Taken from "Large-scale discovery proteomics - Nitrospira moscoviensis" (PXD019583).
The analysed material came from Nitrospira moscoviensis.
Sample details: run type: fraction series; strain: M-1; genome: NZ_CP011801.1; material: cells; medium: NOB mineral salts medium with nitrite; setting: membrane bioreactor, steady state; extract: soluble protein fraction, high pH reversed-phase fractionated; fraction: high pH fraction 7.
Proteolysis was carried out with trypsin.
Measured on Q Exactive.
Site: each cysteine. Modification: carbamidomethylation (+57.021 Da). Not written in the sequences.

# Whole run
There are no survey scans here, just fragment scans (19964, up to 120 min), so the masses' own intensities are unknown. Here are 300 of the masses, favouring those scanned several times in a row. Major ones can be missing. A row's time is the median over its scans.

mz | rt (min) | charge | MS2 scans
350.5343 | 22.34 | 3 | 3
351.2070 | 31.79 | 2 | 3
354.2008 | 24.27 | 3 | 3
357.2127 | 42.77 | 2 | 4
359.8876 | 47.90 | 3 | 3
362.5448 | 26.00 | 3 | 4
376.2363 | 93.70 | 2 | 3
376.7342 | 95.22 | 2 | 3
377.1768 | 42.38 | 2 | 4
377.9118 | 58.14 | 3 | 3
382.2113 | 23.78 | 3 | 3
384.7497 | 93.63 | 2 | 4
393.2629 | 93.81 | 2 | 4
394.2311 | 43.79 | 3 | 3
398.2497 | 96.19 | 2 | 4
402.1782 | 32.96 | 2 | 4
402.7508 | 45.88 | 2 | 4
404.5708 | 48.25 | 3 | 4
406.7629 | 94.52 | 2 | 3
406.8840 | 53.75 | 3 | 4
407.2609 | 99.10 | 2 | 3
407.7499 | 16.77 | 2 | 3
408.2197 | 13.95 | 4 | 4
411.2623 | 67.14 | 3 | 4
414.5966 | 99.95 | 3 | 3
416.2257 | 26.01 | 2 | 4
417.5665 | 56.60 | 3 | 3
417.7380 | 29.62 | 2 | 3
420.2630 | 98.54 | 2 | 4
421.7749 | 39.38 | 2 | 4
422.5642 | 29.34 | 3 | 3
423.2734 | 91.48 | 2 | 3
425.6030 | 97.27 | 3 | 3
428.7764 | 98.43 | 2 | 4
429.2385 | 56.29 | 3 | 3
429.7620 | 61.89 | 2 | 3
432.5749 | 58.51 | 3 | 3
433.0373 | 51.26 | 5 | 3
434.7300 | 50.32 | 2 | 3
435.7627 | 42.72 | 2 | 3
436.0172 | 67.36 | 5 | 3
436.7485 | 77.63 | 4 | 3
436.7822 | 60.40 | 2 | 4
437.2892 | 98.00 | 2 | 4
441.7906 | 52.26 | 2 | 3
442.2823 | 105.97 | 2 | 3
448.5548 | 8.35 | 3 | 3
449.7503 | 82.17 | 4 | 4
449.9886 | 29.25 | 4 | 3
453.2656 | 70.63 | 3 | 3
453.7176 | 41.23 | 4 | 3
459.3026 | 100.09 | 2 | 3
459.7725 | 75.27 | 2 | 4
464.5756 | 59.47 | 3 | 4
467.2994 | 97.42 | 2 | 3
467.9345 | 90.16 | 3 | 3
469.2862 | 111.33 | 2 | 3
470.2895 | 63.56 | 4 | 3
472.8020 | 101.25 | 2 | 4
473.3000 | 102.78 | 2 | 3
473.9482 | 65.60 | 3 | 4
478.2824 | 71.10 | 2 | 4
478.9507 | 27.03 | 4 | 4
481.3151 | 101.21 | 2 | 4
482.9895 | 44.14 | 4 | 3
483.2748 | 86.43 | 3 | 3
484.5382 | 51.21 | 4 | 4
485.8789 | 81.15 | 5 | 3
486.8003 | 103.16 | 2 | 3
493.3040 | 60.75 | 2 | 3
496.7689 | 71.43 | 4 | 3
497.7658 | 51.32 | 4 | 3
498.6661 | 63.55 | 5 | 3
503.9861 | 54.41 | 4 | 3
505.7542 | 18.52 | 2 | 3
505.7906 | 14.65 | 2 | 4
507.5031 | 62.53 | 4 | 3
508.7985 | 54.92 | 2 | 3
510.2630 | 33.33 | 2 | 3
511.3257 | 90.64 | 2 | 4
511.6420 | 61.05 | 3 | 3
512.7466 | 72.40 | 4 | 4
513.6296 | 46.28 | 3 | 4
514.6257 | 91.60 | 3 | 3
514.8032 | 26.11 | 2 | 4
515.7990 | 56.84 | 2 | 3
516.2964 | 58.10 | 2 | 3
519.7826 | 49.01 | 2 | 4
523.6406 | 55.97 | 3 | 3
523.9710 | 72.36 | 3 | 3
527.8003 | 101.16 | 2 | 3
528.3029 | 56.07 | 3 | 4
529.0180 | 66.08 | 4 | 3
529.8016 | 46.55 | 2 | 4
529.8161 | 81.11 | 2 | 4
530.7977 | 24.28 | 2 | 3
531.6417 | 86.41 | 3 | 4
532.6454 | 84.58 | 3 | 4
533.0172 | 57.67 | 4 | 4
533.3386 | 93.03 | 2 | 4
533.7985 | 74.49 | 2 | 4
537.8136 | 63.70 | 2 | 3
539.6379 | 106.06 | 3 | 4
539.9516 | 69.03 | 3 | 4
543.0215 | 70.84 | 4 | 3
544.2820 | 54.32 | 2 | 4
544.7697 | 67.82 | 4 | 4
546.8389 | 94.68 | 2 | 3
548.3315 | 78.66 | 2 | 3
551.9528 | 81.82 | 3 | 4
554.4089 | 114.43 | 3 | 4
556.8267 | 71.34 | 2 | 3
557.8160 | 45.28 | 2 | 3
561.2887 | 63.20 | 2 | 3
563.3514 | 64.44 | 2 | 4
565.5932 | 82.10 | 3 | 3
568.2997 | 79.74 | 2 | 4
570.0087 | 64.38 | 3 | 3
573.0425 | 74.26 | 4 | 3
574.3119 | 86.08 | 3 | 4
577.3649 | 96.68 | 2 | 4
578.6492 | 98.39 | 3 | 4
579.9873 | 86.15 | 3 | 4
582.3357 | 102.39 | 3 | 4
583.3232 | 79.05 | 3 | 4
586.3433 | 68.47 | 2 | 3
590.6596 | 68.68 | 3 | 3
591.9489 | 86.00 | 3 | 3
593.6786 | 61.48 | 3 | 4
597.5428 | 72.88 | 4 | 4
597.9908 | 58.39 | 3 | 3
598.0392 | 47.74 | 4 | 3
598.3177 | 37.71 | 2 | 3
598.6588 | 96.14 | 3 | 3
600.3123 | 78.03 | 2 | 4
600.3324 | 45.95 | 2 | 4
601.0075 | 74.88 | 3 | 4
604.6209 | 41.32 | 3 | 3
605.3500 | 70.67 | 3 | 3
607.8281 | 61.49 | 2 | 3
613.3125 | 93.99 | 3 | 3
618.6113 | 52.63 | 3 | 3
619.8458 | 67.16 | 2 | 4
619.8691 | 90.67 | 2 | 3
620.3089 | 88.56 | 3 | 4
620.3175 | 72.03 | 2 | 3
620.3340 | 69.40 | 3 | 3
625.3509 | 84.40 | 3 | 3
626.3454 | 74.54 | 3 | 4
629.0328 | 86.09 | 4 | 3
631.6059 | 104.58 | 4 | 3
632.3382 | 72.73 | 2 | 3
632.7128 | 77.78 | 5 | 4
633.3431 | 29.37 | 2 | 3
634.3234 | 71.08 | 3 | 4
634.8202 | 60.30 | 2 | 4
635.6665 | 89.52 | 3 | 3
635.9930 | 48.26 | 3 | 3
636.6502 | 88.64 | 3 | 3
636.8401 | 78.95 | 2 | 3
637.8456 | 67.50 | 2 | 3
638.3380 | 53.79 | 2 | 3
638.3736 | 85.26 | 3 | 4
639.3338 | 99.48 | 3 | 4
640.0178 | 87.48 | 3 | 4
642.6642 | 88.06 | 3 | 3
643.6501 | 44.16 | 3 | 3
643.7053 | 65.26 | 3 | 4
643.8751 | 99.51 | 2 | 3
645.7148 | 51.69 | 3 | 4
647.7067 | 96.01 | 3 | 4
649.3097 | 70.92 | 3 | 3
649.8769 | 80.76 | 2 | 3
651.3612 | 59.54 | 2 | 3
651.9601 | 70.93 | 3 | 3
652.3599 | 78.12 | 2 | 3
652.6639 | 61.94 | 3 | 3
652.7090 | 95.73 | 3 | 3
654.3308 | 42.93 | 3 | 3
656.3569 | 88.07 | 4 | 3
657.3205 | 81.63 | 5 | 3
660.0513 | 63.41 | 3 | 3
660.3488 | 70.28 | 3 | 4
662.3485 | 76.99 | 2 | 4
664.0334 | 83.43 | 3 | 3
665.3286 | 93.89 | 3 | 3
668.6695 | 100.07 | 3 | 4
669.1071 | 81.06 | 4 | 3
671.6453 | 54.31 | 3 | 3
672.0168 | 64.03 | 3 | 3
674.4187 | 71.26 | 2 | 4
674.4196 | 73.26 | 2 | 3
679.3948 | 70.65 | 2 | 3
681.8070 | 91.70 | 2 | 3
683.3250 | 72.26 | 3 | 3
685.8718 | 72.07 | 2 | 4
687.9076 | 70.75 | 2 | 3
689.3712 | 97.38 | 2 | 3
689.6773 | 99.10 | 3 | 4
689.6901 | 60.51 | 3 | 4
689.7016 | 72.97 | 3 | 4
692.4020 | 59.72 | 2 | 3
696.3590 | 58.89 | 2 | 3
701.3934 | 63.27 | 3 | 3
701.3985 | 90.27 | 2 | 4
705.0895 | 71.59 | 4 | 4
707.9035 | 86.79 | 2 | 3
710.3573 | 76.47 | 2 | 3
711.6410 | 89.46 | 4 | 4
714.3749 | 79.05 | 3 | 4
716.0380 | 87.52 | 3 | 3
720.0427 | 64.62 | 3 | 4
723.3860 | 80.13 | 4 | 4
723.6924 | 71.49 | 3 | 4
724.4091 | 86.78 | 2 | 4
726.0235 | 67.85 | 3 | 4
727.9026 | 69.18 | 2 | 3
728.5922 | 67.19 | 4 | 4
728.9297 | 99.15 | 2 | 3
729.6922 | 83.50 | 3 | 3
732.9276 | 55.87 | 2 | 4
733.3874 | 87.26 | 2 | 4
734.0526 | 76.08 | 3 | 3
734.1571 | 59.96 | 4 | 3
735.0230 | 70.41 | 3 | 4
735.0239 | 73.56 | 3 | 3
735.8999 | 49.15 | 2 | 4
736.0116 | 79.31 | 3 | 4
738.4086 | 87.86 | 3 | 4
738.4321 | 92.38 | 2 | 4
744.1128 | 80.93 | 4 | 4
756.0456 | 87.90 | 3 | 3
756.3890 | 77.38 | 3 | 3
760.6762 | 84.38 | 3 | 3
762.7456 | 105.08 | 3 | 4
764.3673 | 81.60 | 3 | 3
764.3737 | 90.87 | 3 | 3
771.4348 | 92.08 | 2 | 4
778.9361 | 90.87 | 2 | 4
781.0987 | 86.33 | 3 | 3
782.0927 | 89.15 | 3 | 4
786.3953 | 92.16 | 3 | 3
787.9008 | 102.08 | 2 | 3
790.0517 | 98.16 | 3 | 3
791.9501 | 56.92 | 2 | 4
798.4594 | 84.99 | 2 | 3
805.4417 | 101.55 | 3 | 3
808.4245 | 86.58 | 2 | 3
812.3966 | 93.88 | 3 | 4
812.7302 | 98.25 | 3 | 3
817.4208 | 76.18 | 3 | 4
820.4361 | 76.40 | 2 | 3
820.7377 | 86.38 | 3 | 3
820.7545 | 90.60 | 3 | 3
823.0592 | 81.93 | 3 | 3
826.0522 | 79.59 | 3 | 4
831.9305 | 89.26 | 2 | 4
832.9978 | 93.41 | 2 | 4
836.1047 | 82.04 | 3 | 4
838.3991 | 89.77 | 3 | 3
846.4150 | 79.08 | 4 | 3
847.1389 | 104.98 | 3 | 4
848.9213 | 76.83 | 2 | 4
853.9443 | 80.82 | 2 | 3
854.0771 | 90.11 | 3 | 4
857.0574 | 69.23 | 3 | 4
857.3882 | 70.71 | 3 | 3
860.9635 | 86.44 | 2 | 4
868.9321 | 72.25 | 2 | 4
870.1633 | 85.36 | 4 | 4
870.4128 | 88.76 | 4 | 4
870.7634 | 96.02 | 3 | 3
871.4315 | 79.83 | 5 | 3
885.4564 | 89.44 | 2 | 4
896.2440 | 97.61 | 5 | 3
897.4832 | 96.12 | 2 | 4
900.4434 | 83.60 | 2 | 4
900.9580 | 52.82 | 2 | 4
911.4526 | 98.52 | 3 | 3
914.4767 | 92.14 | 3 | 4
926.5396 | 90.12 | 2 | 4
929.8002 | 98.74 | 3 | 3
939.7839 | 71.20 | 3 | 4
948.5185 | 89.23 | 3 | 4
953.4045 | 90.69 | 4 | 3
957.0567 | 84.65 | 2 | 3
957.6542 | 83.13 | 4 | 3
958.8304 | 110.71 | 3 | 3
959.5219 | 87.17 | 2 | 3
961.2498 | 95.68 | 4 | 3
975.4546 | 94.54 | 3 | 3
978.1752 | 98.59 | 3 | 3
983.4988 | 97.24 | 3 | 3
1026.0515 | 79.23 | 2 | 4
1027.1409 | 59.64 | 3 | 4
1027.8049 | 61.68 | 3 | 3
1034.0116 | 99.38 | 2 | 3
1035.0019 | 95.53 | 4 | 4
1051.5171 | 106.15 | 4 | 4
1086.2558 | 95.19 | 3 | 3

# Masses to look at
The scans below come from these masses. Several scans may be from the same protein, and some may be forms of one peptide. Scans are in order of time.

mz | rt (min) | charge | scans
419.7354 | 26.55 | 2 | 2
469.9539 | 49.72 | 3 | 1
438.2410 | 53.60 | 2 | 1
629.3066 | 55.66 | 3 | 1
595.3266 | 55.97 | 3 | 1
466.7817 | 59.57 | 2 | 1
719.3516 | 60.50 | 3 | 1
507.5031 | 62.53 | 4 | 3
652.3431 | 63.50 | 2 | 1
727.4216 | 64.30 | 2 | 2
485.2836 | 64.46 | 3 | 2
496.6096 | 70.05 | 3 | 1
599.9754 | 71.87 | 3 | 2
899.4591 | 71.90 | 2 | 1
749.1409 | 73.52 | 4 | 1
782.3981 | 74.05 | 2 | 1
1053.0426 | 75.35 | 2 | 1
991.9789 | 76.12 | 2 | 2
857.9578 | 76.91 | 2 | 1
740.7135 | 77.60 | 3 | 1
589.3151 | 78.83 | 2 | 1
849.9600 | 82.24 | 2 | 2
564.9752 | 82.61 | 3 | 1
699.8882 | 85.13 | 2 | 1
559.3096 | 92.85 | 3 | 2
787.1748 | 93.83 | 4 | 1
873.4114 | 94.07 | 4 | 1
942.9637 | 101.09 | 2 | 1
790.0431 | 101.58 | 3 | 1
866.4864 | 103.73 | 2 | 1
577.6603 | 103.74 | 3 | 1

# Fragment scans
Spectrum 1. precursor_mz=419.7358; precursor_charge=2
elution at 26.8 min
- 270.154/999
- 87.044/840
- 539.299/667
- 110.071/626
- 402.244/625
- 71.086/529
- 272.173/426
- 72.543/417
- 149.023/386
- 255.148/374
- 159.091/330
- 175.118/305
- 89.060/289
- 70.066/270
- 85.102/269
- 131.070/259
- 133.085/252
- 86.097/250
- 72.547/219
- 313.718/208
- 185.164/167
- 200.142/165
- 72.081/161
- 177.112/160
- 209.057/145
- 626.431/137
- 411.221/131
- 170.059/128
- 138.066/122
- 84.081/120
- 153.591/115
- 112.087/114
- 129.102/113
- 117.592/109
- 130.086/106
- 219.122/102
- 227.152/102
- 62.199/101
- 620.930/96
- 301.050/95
Top hit: WIHGLGR
Conf.: fairly confident
From: Uncharacterized protein (NITMOv2_0793, A0A0K2G8E1)
Peaks accounted for: imm(L/I) = 86.097, imm(H) = 110.071, imm(R-NH3) = 112.087, imm(W) = 159.091, y1 = 175.118, y5²⁺ = 270.154, a2 = 272.173, y4 = 402.244, precursor-NH3²⁺ = 411.221, y5 = 539.299

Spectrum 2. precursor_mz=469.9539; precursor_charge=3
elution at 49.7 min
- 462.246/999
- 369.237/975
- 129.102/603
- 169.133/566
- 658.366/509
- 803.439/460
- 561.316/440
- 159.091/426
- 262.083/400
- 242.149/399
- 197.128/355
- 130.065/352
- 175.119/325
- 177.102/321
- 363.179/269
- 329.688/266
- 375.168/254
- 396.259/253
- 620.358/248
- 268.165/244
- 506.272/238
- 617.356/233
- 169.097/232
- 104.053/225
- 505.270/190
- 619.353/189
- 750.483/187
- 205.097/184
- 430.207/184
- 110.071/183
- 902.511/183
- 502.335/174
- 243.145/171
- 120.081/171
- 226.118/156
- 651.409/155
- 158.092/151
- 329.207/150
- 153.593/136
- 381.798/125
Top hit: AGIIKPAVPVVMGR
Conf.: confident
From: Dihydrofolate synthase/folylpolyglutamate synthase (folC, A0A0K2GAG2)
Peaks accounted for: imm(M) = 104.053, y1-NH3 = 158.092, y1 = 175.119, b3 = 242.149, int(PAV) = 268.165, y6²⁺ = 329.688, y3 = 363.179, int(KPAV) = 396.259, y4 = 462.246, y5 = 561.316, b7 = 651.409, y6 = 658.366, b8 = 750.483
Likely interfering peptide: LGGM[Oxidation]MVWDLNKK, charge 3, m/z 469.91; its peaks: b4 = 375.168, y4 = 502.335, y5 = 617.356, y6 = 803.439

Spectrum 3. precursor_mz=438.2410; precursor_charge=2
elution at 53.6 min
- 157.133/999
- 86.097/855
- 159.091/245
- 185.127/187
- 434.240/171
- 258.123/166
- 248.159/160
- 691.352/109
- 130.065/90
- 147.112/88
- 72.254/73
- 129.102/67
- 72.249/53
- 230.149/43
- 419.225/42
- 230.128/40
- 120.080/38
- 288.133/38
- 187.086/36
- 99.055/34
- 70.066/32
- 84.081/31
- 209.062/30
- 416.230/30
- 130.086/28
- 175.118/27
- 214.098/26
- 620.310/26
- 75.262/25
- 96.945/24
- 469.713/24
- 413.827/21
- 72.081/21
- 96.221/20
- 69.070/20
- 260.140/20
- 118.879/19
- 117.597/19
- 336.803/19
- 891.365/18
Top hit: AIAWWTK
Conf.: confident
From: Uncharacterized protein (NITMOv2_0793, A0A0K2G8E1)
Peaks accounted for: imm(K-NH3) = 84.081, imm(L/I) = 86.097, y1-H2O = 129.102, y1-NH3 = 130.086, y1 = 147.112, a2 = 157.133, imm(W) = 159.091, b2 = 185.127, int(AW-CO) = 230.128, y2-H2O = 230.149, y2 = 248.159, int(AW) = 258.123, int(WT-CO) = 260.140, int(WT) = 288.133, y3-H2O = 416.230, y3 = 434.240, y4 = 620.310, y5 = 691.352

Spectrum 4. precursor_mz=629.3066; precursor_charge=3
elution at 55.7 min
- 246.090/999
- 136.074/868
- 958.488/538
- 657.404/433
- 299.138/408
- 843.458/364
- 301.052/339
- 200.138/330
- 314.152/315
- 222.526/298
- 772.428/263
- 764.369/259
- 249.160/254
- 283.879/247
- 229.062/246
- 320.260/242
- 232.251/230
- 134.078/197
Top hit: MNIYYDKDADIQQIR
Conf.: fairly confident
From: Ketol-acid reductoisomerase (NADP(+)) (ilvC, A0A0K2G8M2)
Peaks accounted for: imm(Y) = 136.074, b2-NH3 = 229.062, b2 = 246.090, y5 = 657.404, y12²⁺ = 764.369, y6 = 772.428, y7 = 843.458, y8 = 958.488

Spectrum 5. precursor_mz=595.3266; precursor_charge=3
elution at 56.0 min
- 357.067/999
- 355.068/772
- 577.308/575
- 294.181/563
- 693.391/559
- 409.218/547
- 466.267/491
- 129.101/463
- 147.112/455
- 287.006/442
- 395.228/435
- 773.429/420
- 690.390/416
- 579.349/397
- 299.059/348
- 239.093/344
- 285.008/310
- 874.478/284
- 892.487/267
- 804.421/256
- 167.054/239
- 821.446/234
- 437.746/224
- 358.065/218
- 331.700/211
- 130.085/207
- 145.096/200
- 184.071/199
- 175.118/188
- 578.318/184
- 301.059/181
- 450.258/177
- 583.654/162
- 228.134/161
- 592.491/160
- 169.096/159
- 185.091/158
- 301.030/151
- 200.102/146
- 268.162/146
Top hit: TGIHPAITTAQNIATFK
Conf.: confident
From: Leucine--tRNA ligase (leuS, A0A0K2GJ43)
Peaks accounted for: y1-H2O = 129.101, y1-NH3 = 130.085, y1 = 147.112, int(PA) = 169.096, int(AQ) = 200.102, int(NI) = 228.134, y2 = 294.181, y3 = 395.228, b4 = 409.218, b9-H2O²⁺ = 437.746, y4 = 466.267, b6 = 577.308, y5 = 579.349, b7 = 690.390, y6 = 693.391, b8-H2O = 773.429, y7-NH3 = 804.421, y7 = 821.446, b9-H2O = 874.478, b9 = 892.487

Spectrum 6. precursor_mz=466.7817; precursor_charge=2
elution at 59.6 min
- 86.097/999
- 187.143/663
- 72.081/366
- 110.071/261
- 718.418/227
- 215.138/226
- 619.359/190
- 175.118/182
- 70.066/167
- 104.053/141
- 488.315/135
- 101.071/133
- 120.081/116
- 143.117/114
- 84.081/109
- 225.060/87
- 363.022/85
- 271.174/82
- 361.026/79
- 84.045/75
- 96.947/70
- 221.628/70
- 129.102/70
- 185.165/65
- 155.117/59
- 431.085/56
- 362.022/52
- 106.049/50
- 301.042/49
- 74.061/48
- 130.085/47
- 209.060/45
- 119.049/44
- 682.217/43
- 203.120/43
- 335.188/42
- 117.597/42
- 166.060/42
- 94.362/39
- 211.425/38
Top hit: TLVMSILR
Conf.: confident
From: Carboxymuconolactone decarboxylase-like domain-containing protein (NITMOv2_4237, A0A0K2GI55)
Peaks accounted for: imm(V) = 72.081, a1 = 74.061, imm(L/I) = 86.097, imm(M) = 104.053, y1 = 175.118, a2 = 187.143, b2 = 215.138, y2-NH3 = 271.174, y4 = 488.315, y5 = 619.359, y6 = 718.418

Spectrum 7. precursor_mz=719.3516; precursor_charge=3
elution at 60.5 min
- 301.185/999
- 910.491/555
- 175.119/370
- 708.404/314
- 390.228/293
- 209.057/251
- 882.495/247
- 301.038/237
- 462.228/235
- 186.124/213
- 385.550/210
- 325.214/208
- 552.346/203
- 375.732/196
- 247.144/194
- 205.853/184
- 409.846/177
Top hit: RIPGVGQAMVFGQQNYSM[Oxidation]R at M+1
Conf.: tentative
Close rivals: RIPGVGQAMVFGQQN[Deamidated]YSM[Oxidation]R (doubtful)
The extra dalton could be deamidation or an isotope peak.
From: Multidrug efflux system protein (NITMOv2_0025, A0A0K2G6J6), if the peptide is right
Fragments explained for the first candidate: y1 = 175.119, b8²⁺ = 390.228, b7 = 708.404, a9 = 882.495, b9 = 910.491

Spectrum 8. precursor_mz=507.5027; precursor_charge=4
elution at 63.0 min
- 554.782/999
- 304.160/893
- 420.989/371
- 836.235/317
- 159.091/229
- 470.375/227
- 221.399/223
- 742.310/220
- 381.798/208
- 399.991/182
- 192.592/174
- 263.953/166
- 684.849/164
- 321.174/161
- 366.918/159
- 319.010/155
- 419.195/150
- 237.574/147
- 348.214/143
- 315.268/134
Top hit: GPNSATMFIPLRHWDER
Conf.: fairly confident
From: Multidrug efflux system protein (NITMOv2_0025, A0A0K2G6J6)
Peaks accounted for: imm(W) = 159.091, y2 = 304.160, y3 = 419.195, y8²⁺ = 554.782, y10²⁺ = 684.849

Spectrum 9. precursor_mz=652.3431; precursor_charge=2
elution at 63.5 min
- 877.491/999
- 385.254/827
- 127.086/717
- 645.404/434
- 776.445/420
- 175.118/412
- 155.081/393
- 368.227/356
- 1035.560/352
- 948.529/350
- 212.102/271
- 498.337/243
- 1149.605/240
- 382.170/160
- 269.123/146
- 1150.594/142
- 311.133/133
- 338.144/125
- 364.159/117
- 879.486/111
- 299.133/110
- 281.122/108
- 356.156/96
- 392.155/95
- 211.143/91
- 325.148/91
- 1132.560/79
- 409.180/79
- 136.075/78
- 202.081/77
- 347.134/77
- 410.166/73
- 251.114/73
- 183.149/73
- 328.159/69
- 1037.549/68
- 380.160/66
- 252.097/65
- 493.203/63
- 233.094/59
Top hit: GPNSATMFIPLR
Conf.: confident
From: Multidrug efflux system protein (NITMOv2_0025, A0A0K2G6J6)
Peaks accounted for: a2 = 127.086, b2 = 155.081, y1 = 175.118, int(IP-CO) = 183.149, int(NS) = 202.081, int(IP) = 211.143, int(PN) = 212.102, int(TM) = 233.094, b3-H2O = 251.114, b3-NH3 = 252.097, b3 = 269.123, int(PNS-H2O) = 281.122, int(PNS) = 299.133, a4 = 328.159, b4-H2O = 338.144, b4 = 356.156, y3-NH3 = 368.227, int(TMF) = 380.160, y3 = 385.254, b5-H2O = 409.180, b5-NH3 = 410.166, y4 = 498.337, y5 = 645.404, y6 = 776.445, y7 = 877.491, y8 = 948.529, y9 = 1035.560, y10 = 1149.605

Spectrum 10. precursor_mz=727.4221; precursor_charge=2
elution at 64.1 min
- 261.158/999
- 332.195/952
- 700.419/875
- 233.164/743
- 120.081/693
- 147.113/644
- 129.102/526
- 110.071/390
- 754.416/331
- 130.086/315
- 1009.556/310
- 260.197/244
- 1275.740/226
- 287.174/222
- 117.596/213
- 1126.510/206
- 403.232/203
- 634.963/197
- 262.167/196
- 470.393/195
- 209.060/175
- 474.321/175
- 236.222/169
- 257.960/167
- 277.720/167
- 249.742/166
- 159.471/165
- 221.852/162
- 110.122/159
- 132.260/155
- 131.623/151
Top hit: LFALAHTPETLLK
Conf.: confident
From: Endonuclease III (nth, A0A0K2GJT8)
Peaks accounted for: imm(H) = 110.071, imm(F) = 120.081, y1-H2O = 129.102, y1-NH3 = 130.086, y1 = 147.113, a2 = 233.164, y2 = 260.197, b2 = 261.158, b3 = 332.195, int(FALA) = 403.232, y4 = 474.321, y6 = 700.419, b7 = 754.416, y9 = 1009.556

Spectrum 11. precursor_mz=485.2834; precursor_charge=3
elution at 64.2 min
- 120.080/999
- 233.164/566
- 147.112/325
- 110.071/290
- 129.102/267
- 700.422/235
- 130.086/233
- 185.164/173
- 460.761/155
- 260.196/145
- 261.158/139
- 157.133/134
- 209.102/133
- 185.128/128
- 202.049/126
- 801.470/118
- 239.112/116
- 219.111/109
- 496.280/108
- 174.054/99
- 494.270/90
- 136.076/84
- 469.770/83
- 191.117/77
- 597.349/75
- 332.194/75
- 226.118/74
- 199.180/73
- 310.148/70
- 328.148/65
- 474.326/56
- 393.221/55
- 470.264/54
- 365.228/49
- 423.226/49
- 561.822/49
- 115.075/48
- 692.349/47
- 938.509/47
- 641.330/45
The same neutral mass as scan 10, at another charge and at about the same time. Shared peaks include that scan's b2, b3, y1, y2, y4 and y6.
Top hit: LFALAHTPETLLK
Conf.: confident
From: Endonuclease III (nth, A0A0K2GJT8)
Peaks accounted for: imm(H) = 110.071, imm(F) = 120.080, y1-H2O = 129.102, y1-NH3 = 130.086, y1 = 147.112, int(AL-CO) = 157.133, int(AL) = 185.128, int(FA-CO) = 191.117, int(AH) = 209.102, int(FA) = 219.111, a2 = 233.164, int(HT) = 239.112, y2 = 260.196, b2 = 261.158, int(AHT) = 310.148, int(TPE) = 328.148, b3 = 332.194, int(ALAH) = 393.221, y8-H2O²⁺ = 460.761, y8²⁺ = 469.770, y4 = 474.326, y9-H2O²⁺ = 496.280, y10²⁺ = 561.822, y11²⁺ = 597.349, y6 = 700.422, y7 = 801.470

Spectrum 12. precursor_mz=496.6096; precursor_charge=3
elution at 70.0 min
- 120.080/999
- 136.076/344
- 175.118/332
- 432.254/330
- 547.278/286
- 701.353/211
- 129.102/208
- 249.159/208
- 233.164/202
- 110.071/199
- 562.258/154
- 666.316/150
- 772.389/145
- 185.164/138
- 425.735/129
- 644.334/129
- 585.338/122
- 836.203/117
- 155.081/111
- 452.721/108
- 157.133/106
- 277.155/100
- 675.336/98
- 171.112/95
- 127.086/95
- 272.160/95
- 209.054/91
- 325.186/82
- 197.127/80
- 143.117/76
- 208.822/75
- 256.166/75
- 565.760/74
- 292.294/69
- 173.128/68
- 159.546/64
Top hit: FLTVAALAGPDGTVR
Conf.: fairly confident
From: dITP/XTP pyrophosphatase (NITMOv2_2362, A0A0K2GDU1)
Peaks accounted for: imm(F) = 120.080, int(GP-CO) = 127.086, int(VA-CO) = 143.117, int(GP) = 155.081, int(VA) = 171.112, y1 = 175.118, a2 = 233.164, int(TVA) = 272.160, y4 = 432.254, y5 = 547.278, b6-H2O = 585.338, y6 = 644.334, y7 = 701.353, y8 = 772.389

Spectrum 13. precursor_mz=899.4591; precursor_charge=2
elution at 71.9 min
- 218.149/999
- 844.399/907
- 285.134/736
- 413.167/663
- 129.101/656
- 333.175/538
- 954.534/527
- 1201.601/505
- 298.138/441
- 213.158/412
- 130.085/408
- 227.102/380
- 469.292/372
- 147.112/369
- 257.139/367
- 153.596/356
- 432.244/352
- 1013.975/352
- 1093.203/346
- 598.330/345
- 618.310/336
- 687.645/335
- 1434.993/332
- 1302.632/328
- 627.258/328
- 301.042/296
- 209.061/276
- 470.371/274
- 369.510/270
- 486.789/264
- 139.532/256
Top hit: LVFHTWGLPEADVDAK
Conf.: confident
From: CinA-like protein (cinA, A0A0K2GDC1)
Peaks accounted for: y1-H2O = 129.101, y1-NH3 = 130.085, y1 = 147.112, b2 = 213.158, y2 = 218.149, int(PEA) = 298.138, y3 = 333.175, int(PEAD) = 413.167, y4 = 432.244, b5 = 598.330, y6 = 618.310, int(PEADVD) = 627.258, y8 = 844.399

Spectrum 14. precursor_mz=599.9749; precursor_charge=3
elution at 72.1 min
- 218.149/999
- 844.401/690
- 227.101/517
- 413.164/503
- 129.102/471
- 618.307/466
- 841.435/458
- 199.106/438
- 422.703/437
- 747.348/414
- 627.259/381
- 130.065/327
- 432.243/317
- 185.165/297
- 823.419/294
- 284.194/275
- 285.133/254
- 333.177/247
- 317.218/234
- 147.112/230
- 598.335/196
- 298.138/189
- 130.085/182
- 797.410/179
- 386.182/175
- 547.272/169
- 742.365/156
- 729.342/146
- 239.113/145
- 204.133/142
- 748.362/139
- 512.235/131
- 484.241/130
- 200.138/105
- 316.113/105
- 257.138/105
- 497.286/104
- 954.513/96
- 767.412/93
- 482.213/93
Same neutral mass as scan 13, in a different charge state and at about the same time. Recurring here: scan 13's b5, y1, y2, y3, y4, y6 and y8.
Top hit: LVFHTWGLPEADVDAK
Conf.: confident
From: CinA-like protein (cinA, A0A0K2GDC1)
Peaks accounted for: y1-H2O = 129.102, y1-NH3 = 130.085, y1 = 147.112, a2 = 185.165, int(PE-CO) = 199.106, y2-H2O = 200.138, y2 = 218.149, int(PE) = 227.101, int(HT) = 239.113, int(FH-CO) = 257.138, int(FH) = 285.133, int(PEA) = 298.138, int(EAD) = 316.113, y3 = 333.177, int(FHT) = 386.182, int(PEAD) = 413.164, y8²⁺ = 422.703, y4 = 432.243, int(HTWG) = 482.213, b4 = 497.286, int(PEADV) = 512.235, y5 = 547.272, b5 = 598.335, y6 = 618.307, int(PEADVD) = 627.259, y7-H2O = 729.342, y7 = 747.348, b7-H2O = 823.419, b7 = 841.435, y8 = 844.401, b8 = 954.513

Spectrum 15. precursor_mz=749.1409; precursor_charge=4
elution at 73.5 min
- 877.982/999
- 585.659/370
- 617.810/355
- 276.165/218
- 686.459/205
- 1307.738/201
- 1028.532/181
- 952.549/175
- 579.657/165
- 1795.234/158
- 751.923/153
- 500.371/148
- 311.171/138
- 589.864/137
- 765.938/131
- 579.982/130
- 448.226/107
Top hit: LTNGM[Oxidation]EVTTYIPGVGHNLQEHSIVLVR
Conf.: tentative
From: Small ribosomal subunit protein uS12 (rpsL, A0A0K2G9T8), if the peptide is right
Peaks accounted for: b3-H2O = 311.171, int(PGVGH) = 448.226, y16³⁺ = 585.659, y6 = 686.459, y16²⁺ = 877.982, y8 = 952.549, y11 = 1307.738

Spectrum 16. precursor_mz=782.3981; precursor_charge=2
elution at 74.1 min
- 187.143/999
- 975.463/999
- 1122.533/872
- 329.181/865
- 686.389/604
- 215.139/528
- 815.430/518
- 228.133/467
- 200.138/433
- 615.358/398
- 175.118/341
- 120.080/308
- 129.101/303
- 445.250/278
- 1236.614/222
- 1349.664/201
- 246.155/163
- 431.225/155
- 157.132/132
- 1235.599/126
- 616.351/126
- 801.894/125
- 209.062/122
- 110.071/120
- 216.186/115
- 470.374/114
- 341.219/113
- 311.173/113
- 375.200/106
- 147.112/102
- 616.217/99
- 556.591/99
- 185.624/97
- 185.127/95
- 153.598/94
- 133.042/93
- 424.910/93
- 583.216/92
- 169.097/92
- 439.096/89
Top hit: TLNLFCEAGLAQAR
Conf.: confident
From: Ferric uptake regulation protein (fur, A0A0K2G8T7)
Peaks accounted for: imm(F) = 120.080, imm(C(cam)) = 133.042, int(LA-CO) = 157.132, y1 = 175.118, int(LA) = 185.127, a2 = 187.143, int(LN-CO) = 200.138, b2 = 215.139, int(LN) = 228.133, y2 = 246.155, b3-H2O = 311.173, b3 = 329.181, int(LNL) = 341.219, int(NLF) = 375.200, y4 = 445.250, y6 = 615.358, y7 = 686.389, y8 = 815.430, y9 = 975.463, y10 = 1122.533, y11 = 1235.599, y12 = 1349.664

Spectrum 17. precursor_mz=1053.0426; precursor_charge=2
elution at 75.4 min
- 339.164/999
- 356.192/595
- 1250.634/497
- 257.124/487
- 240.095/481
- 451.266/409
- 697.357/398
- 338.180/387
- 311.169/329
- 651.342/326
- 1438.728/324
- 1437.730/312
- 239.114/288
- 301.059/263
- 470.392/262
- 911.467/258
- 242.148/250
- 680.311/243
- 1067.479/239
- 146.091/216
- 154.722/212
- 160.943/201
Top hit: QQVLQAWGGPQTINTSFTK at M+1
Conf.: fairly confident
From: Uncharacterized protein (NITMOv2_2369, A0A0K2GD43)
Peaks accounted for: b2-H2O = 239.114, b2-NH3 = 240.095, int(LQ) = 242.148, b2 = 257.124, b3-H2O = 338.180, b3-NH3 = 339.164, b3 = 356.192, b4-H2O = 451.266, b6-NH3 = 651.342, b8 = 911.467, y12 = 1250.634

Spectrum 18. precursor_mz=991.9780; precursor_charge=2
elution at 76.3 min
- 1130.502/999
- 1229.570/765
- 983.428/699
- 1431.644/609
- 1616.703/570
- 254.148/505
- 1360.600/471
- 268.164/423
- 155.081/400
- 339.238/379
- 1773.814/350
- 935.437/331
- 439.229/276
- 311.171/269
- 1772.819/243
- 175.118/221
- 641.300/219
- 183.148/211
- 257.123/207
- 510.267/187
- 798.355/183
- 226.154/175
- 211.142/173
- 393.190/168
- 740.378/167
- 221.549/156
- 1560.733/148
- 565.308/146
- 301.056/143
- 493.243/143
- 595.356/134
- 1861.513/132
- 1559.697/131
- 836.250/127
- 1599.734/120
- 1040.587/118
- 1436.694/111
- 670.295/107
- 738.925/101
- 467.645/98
Top hit: IPGVGQAMVFGQQNYSMR
Conf.: confident
From: Multidrug efflux system protein (NITMOv2_0025, A0A0K2G6J6)
Peaks accounted for: int(PG) = 155.081, y1 = 175.118, a2 = 183.148, b2 = 211.142, int(PGV) = 254.148, int(QQ) = 257.123, b3 = 268.164, int(PGVG) = 311.171, y3 = 393.190, int(PGVGQ) = 439.229, int(PGVGQA) = 510.267, y5 = 670.295, y6 = 798.355, y17²⁺ = 935.437, y8 = 983.428, y9 = 1130.502, y10 = 1229.570, y11 = 1360.600, y12 = 1431.644, y13 = 1559.697, y14 = 1616.703, y16 = 1772.819, y16 iso1 = 1773.814

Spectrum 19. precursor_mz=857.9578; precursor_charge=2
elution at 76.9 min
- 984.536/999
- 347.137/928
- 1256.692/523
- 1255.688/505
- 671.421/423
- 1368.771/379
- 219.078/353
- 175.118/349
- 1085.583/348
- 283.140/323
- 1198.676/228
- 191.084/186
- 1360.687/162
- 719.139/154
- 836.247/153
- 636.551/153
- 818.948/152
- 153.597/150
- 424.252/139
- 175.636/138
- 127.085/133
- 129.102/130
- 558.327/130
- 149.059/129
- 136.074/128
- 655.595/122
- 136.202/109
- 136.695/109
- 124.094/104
Top hit: M[Oxidation]AQLGLTPTDIANVVR
Conf.: confident
From: Multidrug efflux system protein (NITMOv2_0025, A0A0K2G6J6)
Peaks accounted for: y1 = 175.118, a2 = 191.084, b2 = 219.078, b3-CH4SO = 283.140, b3 = 347.137, y5 = 558.327, y6 = 671.421, y9 = 984.536, y10 = 1085.583, y11 = 1198.676, y12 = 1255.688, y12 iso1 = 1256.692, y13 = 1368.771

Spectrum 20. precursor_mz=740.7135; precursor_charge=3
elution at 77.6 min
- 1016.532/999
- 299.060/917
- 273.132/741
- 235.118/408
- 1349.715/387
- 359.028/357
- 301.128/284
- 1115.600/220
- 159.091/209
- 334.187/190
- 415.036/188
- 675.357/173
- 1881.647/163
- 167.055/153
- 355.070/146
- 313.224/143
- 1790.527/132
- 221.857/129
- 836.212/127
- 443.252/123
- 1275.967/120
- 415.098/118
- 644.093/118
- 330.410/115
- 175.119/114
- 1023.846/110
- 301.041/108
Top hit: NWLETNLPHVPVSEVASTAR
Conf.: fairly confident
From: Bifunctional chorismate mutase/prephenate dehydratase (pheA, A0A0K2G777)
Peaks accounted for: imm(W) = 159.091, y1 = 175.119, int(PH) = 235.118, a2 = 273.132, b2 = 301.128, int(PHV) = 334.187, y13²⁺ = 675.357, y10 = 1016.532, y11 = 1115.600, y13 = 1349.715

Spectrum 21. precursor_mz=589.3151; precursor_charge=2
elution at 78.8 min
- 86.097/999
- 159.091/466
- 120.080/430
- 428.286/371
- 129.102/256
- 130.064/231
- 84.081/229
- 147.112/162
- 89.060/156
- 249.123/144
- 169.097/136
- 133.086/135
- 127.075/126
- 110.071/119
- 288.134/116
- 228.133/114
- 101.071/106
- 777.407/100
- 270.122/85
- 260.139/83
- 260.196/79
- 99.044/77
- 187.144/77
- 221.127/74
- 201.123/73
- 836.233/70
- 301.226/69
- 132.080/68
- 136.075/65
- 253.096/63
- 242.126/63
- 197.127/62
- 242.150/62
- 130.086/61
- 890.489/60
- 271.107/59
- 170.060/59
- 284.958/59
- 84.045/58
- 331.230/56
Top hit: WTLSFDPALK
Conf.: confident
From: Uncharacterized protein (NITMOv2_0502, A0A0K2G7L3)
Peaks accounted for: imm(K-NH3) = 84.081, imm(L/I) = 86.097, imm(F) = 120.080, y1-H2O = 129.102, y1-NH3 = 130.086, y1 = 147.112, imm(W) = 159.091, int(PA) = 169.097, int(LS) = 201.123, a2 = 260.139, y2 = 260.196, b2-H2O = 270.122, b2 = 288.134, y3 = 331.230, y4 = 428.286, y7 = 777.407, y8 = 890.489

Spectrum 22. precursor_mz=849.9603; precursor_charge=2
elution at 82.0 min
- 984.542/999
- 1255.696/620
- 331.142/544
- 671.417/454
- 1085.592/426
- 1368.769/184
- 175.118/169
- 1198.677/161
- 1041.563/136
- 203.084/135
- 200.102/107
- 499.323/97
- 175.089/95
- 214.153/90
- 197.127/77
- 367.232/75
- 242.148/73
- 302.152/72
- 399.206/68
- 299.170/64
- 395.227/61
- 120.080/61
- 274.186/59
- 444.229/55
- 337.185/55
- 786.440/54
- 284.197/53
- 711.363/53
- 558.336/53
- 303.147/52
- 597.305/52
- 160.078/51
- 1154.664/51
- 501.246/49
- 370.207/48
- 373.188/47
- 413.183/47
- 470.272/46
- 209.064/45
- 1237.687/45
Compared with scan 19, the neutral mass is about 16.00 Da lighter. Shared peaks include that scan's y1, y5, y6, y9, y10, y11, y12 and y13. Shifted by that mass: scan 19's b2 to 203.084, b3 to 331.142.
Top hit: MAQLGLTPTDIANVVR
Conf.: confident
From: Multidrug efflux system protein (NITMOv2_0025, A0A0K2G6J6)
Peaks accounted for: a2 = 175.089, y1 = 175.118, int(AQ) = 200.102, b2 = 203.084, int(QL-CO) = 214.153, int(QL) = 242.148, y2 = 274.186, int(LGL) = 284.197, int(QLG) = 299.170, a3 = 303.147, b3 = 331.142, int(AQLG) = 370.207, b4 = 444.229, y4-NH3 = 470.272, b5 = 501.246, y5 = 558.336, b6-NH3 = 597.305, y6 = 671.417, y7 = 786.440, y9 = 984.542, y10 = 1085.592, y11 = 1198.677, y12-H2O = 1237.687, y12 = 1255.696, y13 = 1368.769

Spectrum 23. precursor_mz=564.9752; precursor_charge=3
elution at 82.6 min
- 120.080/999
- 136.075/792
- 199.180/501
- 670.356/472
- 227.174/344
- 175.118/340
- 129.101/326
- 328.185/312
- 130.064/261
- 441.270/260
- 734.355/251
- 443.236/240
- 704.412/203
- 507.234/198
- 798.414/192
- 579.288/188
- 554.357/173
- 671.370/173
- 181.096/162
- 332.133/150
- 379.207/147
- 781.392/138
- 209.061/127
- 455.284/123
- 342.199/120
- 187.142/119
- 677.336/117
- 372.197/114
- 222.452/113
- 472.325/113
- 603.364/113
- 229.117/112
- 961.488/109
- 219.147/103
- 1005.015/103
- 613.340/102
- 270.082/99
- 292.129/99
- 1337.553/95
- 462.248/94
Top hit: LIVDLIYQGGIANM[Oxidation]R at M+1
Conf.: confident
From: Ketol-acid reductoisomerase (NADP(+)) (ilvC, A0A0K2G8M2)
Peaks accounted for: imm(Y) = 136.075, y1 = 175.118, a2 = 199.180, b2 = 227.174, int(IVD) = 328.185, int(DLI) = 342.199, y3-CH4SO = 372.197, b4 = 441.270, y4-CH4SO = 443.236, y4 = 507.234, b5 = 554.357, y6-CH4SO = 613.340, y7-CH4SO = 670.356, y6 = 677.336, y7 = 734.355, y14-NH3²⁺ = 781.392, y8-CH4SO = 798.414

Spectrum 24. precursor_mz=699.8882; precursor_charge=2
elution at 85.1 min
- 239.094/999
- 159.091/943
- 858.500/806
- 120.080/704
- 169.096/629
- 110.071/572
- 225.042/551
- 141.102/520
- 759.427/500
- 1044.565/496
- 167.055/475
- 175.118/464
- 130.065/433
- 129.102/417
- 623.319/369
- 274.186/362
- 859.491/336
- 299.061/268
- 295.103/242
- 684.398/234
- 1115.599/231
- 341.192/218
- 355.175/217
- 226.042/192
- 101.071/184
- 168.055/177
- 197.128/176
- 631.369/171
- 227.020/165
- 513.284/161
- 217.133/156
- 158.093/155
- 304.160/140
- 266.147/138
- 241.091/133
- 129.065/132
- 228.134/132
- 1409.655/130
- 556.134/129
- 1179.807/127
Top hit: VSPAWVQTLLER
Conf.: confident
From: Uncharacterized protein (NITMOv2_2335, A0A0K2GCR6)
Peaks accounted for: imm(Q) = 101.071, y1-NH3 = 158.093, imm(W) = 159.091, b2-H2O = 169.096, y1 = 175.118, b3-H2O = 266.147, y2 = 304.160, int(PAW) = 355.175, y5 = 631.369, y6 = 759.427, y7 = 858.500, y8 = 1044.565, y9 = 1115.599

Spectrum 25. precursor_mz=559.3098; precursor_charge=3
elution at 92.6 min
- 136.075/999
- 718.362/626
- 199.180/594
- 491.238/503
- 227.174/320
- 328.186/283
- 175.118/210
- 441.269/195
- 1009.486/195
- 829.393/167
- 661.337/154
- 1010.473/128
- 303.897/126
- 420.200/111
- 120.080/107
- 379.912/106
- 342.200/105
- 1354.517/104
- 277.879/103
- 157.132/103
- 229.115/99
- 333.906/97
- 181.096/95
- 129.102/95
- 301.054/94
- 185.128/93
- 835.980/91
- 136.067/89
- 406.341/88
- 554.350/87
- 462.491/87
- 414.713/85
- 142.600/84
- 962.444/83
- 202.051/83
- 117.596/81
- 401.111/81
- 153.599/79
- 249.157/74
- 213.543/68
Top hit: LIVDLIYQGGIANMR
Conf.: confident
From: Ketol-acid reductoisomerase (NADP(+)) (ilvC, A0A0K2G8M2)
Peaks accounted for: imm(Y) = 136.075, int(IA-CO) = 157.132, y1 = 175.118, int(IA) = 185.128, a2 = 199.180, b2 = 227.174, int(DL) = 229.115, int(IVD) = 328.186, int(DLI) = 342.200, y3 = 420.200, b4 = 441.269, y4 = 491.238, b5 = 554.350, y6 = 661.337, y7 = 718.362, y8-NH3 = 829.393, y9 = 1009.486

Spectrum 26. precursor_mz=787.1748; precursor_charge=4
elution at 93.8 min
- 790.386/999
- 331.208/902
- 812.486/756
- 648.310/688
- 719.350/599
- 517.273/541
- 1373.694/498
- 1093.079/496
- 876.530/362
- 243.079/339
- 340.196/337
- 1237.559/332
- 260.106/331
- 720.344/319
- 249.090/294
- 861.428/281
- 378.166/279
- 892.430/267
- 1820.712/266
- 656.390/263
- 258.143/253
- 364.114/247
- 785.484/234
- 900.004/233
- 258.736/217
Top hit: AKTELLGVPPALIETHGAVSAEVAAAMADGVR at M+1
Conf.: fairly confident
From: CinA-like protein (cinA, A0A0K2GDC1)
Peaks accounted for: int(AVS) = 258.143, y3 = 331.208, y5 = 517.273, y6 = 648.310, b6 = 656.390, y7 = 719.350, y8 = 790.386, b8 = 812.486, y9 = 861.428, b18²⁺ = 900.004

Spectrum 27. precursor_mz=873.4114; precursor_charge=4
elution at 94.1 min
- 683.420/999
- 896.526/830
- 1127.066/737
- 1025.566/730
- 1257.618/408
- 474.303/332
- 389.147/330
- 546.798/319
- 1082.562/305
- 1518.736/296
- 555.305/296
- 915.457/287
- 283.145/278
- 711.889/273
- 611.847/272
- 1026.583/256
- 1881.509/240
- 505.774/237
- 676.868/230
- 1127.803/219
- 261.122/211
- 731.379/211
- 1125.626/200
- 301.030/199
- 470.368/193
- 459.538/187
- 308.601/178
Top hit: FYCLDMFPYPSGSGLHVGHLEGYTATDIVSR at M+1
Conf.: tentative
From: Leucine--tRNA ligase (leuS, A0A0K2GJ43), if the peptide is right
Peaks accounted for: a2 = 283.145, int(CLD) = 389.147, y4 = 474.303, y13²⁺ = 731.379, y10 = 1082.562, y22²⁺ = 1127.066, y14 = 1518.736

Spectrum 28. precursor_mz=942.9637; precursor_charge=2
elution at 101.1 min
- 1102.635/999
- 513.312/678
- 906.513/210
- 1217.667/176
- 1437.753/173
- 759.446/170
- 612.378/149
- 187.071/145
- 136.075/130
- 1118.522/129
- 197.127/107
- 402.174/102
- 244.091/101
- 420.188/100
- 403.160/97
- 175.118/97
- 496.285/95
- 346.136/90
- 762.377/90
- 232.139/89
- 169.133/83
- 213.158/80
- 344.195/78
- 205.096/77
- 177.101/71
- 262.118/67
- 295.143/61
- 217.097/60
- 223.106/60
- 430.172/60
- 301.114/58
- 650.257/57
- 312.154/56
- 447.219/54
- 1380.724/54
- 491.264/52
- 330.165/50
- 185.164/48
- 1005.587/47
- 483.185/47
Top hit: GGEGFGYDPVFFVPALGR
Conf.: confident
From: dITP/XTP pyrophosphatase (NITMOv2_2362, A0A0K2GDU1)
Peaks accounted for: imm(Y) = 136.075, int(PV-CO) = 169.133, y1 = 175.118, int(GF-CO) = 177.101, int(GE) = 187.071, int(PV) = 197.127, int(GF) = 205.096, y2 = 232.139, b3 = 244.091, int(GFG) = 262.118, int(FF) = 295.143, b4 = 301.114, int(DPV) = 312.154, int(PVF) = 344.195, b5-H2O = 430.172, int(FGYD) = 483.185, int(PVFF) = 491.264, y5-NH3 = 496.285, y5 = 513.312, y6 = 612.378, b7-H2O = 650.257, y7 = 759.446, y8 = 906.513, y9 = 1005.587, y10 = 1102.635, y11 = 1217.667, y12 = 1380.724, y13 = 1437.753

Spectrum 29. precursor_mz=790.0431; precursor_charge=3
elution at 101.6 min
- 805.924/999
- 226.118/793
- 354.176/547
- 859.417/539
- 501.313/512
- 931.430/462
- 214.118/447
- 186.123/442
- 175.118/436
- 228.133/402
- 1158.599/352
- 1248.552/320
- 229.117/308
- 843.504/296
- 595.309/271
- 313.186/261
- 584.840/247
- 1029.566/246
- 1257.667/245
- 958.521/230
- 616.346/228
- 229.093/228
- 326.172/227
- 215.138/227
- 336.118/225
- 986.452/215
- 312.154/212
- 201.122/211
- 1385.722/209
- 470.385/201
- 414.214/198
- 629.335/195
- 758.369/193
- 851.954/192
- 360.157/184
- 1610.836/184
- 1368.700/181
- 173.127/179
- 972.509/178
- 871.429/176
Top hit: LYHATGLDDFDFITYFETAK at M+1
Conf.: fairly confident
From: Chlorite dismutase (cld1, A0A0K2GA28)
Peaks accounted for: y2-NH3 = 201.122, b3 = 414.214, y5 = 595.309, y6 = 758.369, y7 = 859.417, b8 = 871.429, y8 = 972.509, b9 = 986.452, b11 = 1248.552

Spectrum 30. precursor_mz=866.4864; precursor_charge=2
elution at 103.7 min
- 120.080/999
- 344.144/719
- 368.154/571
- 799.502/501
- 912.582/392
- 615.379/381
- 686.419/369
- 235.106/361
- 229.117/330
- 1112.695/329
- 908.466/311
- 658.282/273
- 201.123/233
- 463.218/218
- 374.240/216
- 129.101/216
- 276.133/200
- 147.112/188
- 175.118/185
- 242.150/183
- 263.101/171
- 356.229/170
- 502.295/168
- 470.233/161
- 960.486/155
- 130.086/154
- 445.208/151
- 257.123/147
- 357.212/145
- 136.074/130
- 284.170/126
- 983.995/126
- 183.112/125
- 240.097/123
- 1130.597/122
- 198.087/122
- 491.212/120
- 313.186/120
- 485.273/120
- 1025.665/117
Top hit: LDDFQSLILALQQVK at M+1
Conf.: confident
From: Chlorite dismutase (cld1, A0A0K2GA28)
Peaks accounted for: imm(F) = 120.080, y1-H2O = 129.101, y1-NH3 = 130.086, y1 = 147.112, a2 = 201.123, b2 = 229.117, int(DF-CO) = 235.106, int(LQ) = 242.150, int(QQ) = 257.123, int(DF) = 263.101, int(FQ) = 276.133, int(ALQ) = 313.186, b3 = 344.144, y3-H2O = 356.229, y3-NH3 = 357.212, y3 = 374.240, a4 = 463.218, y4-NH3 = 485.273, b4 = 491.212, y4 = 502.295, y5 = 615.379, y6 = 686.419, y7 = 799.502, y8 = 912.582, y9 = 1025.665, y10 = 1112.695

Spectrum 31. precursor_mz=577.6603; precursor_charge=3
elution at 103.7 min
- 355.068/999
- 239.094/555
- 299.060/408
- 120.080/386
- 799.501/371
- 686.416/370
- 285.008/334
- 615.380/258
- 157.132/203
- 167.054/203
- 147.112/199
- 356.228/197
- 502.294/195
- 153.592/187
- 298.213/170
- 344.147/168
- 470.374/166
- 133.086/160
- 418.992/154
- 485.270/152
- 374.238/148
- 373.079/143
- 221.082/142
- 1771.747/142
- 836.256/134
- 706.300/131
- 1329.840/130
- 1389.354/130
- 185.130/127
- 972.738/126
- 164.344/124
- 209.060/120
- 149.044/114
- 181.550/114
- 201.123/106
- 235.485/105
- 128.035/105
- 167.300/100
Top hit: LDDFQSLILALQQVK
Conf.: confident
From: Chlorite dismutase (cld1, A0A0K2GA28)
Peaks accounted for: imm(F) = 120.080, y1 = 147.112, a2 = 201.123, int(ILA) = 298.213, b3 = 344.147, y3-H2O = 356.228, y3 = 374.238, y4-NH3 = 485.270, y4 = 502.294, y5 = 615.380, y6 = 686.416, b6 = 706.300, y7 = 799.501

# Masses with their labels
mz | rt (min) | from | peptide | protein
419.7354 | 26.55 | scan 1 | WIHGLGR | Uncharacterized protein (A0A0K2G8E1)
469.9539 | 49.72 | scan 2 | AGIIKPAVPVVMGR | folC
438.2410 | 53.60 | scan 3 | AIAWWTK | Uncharacterized protein (A0A0K2G8E1)
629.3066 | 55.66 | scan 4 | MNIYYDKDADIQQIR | ilvC
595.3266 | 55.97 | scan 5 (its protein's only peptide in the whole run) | TGIHPAITTAQNIATFK | leuS (rests on one peptide)
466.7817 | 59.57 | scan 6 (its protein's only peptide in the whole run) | TLVMSILR | Carboxymuconolactone decarboxylase-like domain-containing protein (A0A0K2GI55) (rests on one peptide)
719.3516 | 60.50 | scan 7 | RIPGVGQAMVFGQQNYSM[Oxidation]R at M+1 (only a guess) | Multidrug efflux system protein (A0A0K2G6J6), if the peptide is right
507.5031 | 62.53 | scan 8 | GPNSATMFIPLRHWDER | Multidrug efflux system protein (A0A0K2G6J6)
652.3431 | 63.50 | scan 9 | GPNSATMFIPLR | Multidrug efflux system protein (A0A0K2G6J6)
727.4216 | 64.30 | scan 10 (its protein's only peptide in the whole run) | LFALAHTPETLLK | nth (rests on one peptide)
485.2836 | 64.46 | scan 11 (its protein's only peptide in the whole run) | LFALAHTPETLLK | nth (rests on one peptide)
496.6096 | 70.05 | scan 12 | FLTVAALAGPDGTVR | dITP/XTP pyrophosphatase (A0A0K2GDU1)
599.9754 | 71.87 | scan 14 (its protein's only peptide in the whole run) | LVFHTWGLPEADVDAK | cinA (rests on one peptide)
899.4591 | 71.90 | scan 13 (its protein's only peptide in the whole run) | LVFHTWGLPEADVDAK | cinA (rests on one peptide)
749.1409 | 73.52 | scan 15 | LTNGM[Oxidation]EVTTYIPGVGHNLQEHSIVLVR (uncertain) | rpsL, if the peptide is right
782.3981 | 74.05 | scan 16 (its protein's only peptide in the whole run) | TLNLFCEAGLAQAR | fur (rests on one peptide)
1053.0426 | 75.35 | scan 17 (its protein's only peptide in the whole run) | QQVLQAWGGPQTINTSFTK at M+1 | Uncharacterized protein (A0A0K2GD43) (rests on one peptide)
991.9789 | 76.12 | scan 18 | IPGVGQAMVFGQQNYSMR | Multidrug efflux system protein (A0A0K2G6J6)
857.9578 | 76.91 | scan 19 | M[Oxidation]AQLGLTPTDIANVVR | Multidrug efflux system protein (A0A0K2G6J6)
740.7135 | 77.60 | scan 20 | NWLETNLPHVPVSEVASTAR | pheA
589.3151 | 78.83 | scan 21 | WTLSFDPALK | Uncharacterized protein (A0A0K2G7L3)
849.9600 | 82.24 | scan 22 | MAQLGLTPTDIANVVR | Multidrug efflux system protein (A0A0K2G6J6)
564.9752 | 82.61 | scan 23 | LIVDLIYQGGIANM[Oxidation]R at M+1 | ilvC
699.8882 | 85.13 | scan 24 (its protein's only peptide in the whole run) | VSPAWVQTLLER | Uncharacterized protein (A0A0K2GCR6) (rests on one peptide)
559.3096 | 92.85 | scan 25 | LIVDLIYQGGIANMR | ilvC
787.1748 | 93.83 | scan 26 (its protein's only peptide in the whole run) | AKTELLGVPPALIETHGAVSAEVAAAMADGVR at M+1 | cinA (rests on one peptide)
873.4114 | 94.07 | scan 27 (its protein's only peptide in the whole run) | FYCLDMFPYPSGSGLHVGHLEGYTATDIVSR at M+1 (uncertain) | leuS, if the peptide is right (rests on one peptide)
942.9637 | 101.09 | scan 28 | GGEGFGYDPVFFVPALGR | dITP/XTP pyrophosphatase (A0A0K2GDU1)
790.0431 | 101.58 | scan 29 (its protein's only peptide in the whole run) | LYHATGLDDFDFITYFETAK at M+1 | cld1 (rests on one peptide)
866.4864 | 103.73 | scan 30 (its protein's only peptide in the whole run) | LDDFQSLILALQQVK at M+1 | cld1 (rests on one peptide)
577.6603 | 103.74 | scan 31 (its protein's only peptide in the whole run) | LDDFQSLILALQQVK | cld1 (rests on one peptide)

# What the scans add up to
- Scans 1 and 3: 2 peptides of Uncharacterized protein (NITMOv2_0793, A0A0K2G8E1). These scans cover residues 239-245 and 315-321 of its 414 residues.
- Scans 4, 23 and 25: 2 peptides of Ketol-acid reductoisomerase (NADP(+)) (ilvC, A0A0K2G8M2). These scans cover residues 1-15 and 232-246 of its 337 residues.
- Scans 8, 9, 18, 19 and 22: 4 peptides of Multidrug efflux system protein (NITMOv2_0025, A0A0K2G6J6). These scans cover residues 170-187, 195-210 and 619-635 of its 1084 residues. Scan 7 may belong here too.
- Scans 12 and 28: 2 peptides of dITP/XTP pyrophosphatase (NITMOv2_2362, A0A0K2GDU1). These scans cover residues 119-133 and 149-166 of its 196 residues.
- Scans 13, 14 and 26: 2 peptides of CinA-like protein (cinA, A0A0K2GDC1). These scans cover residues 195-210 and 323-354 of its 430 residues.
- Scans 29, 30 and 31: 2 peptides of Chlorite dismutase (cld1, A0A0K2GA28). These scans cover residues 234-268 of its 297 residues.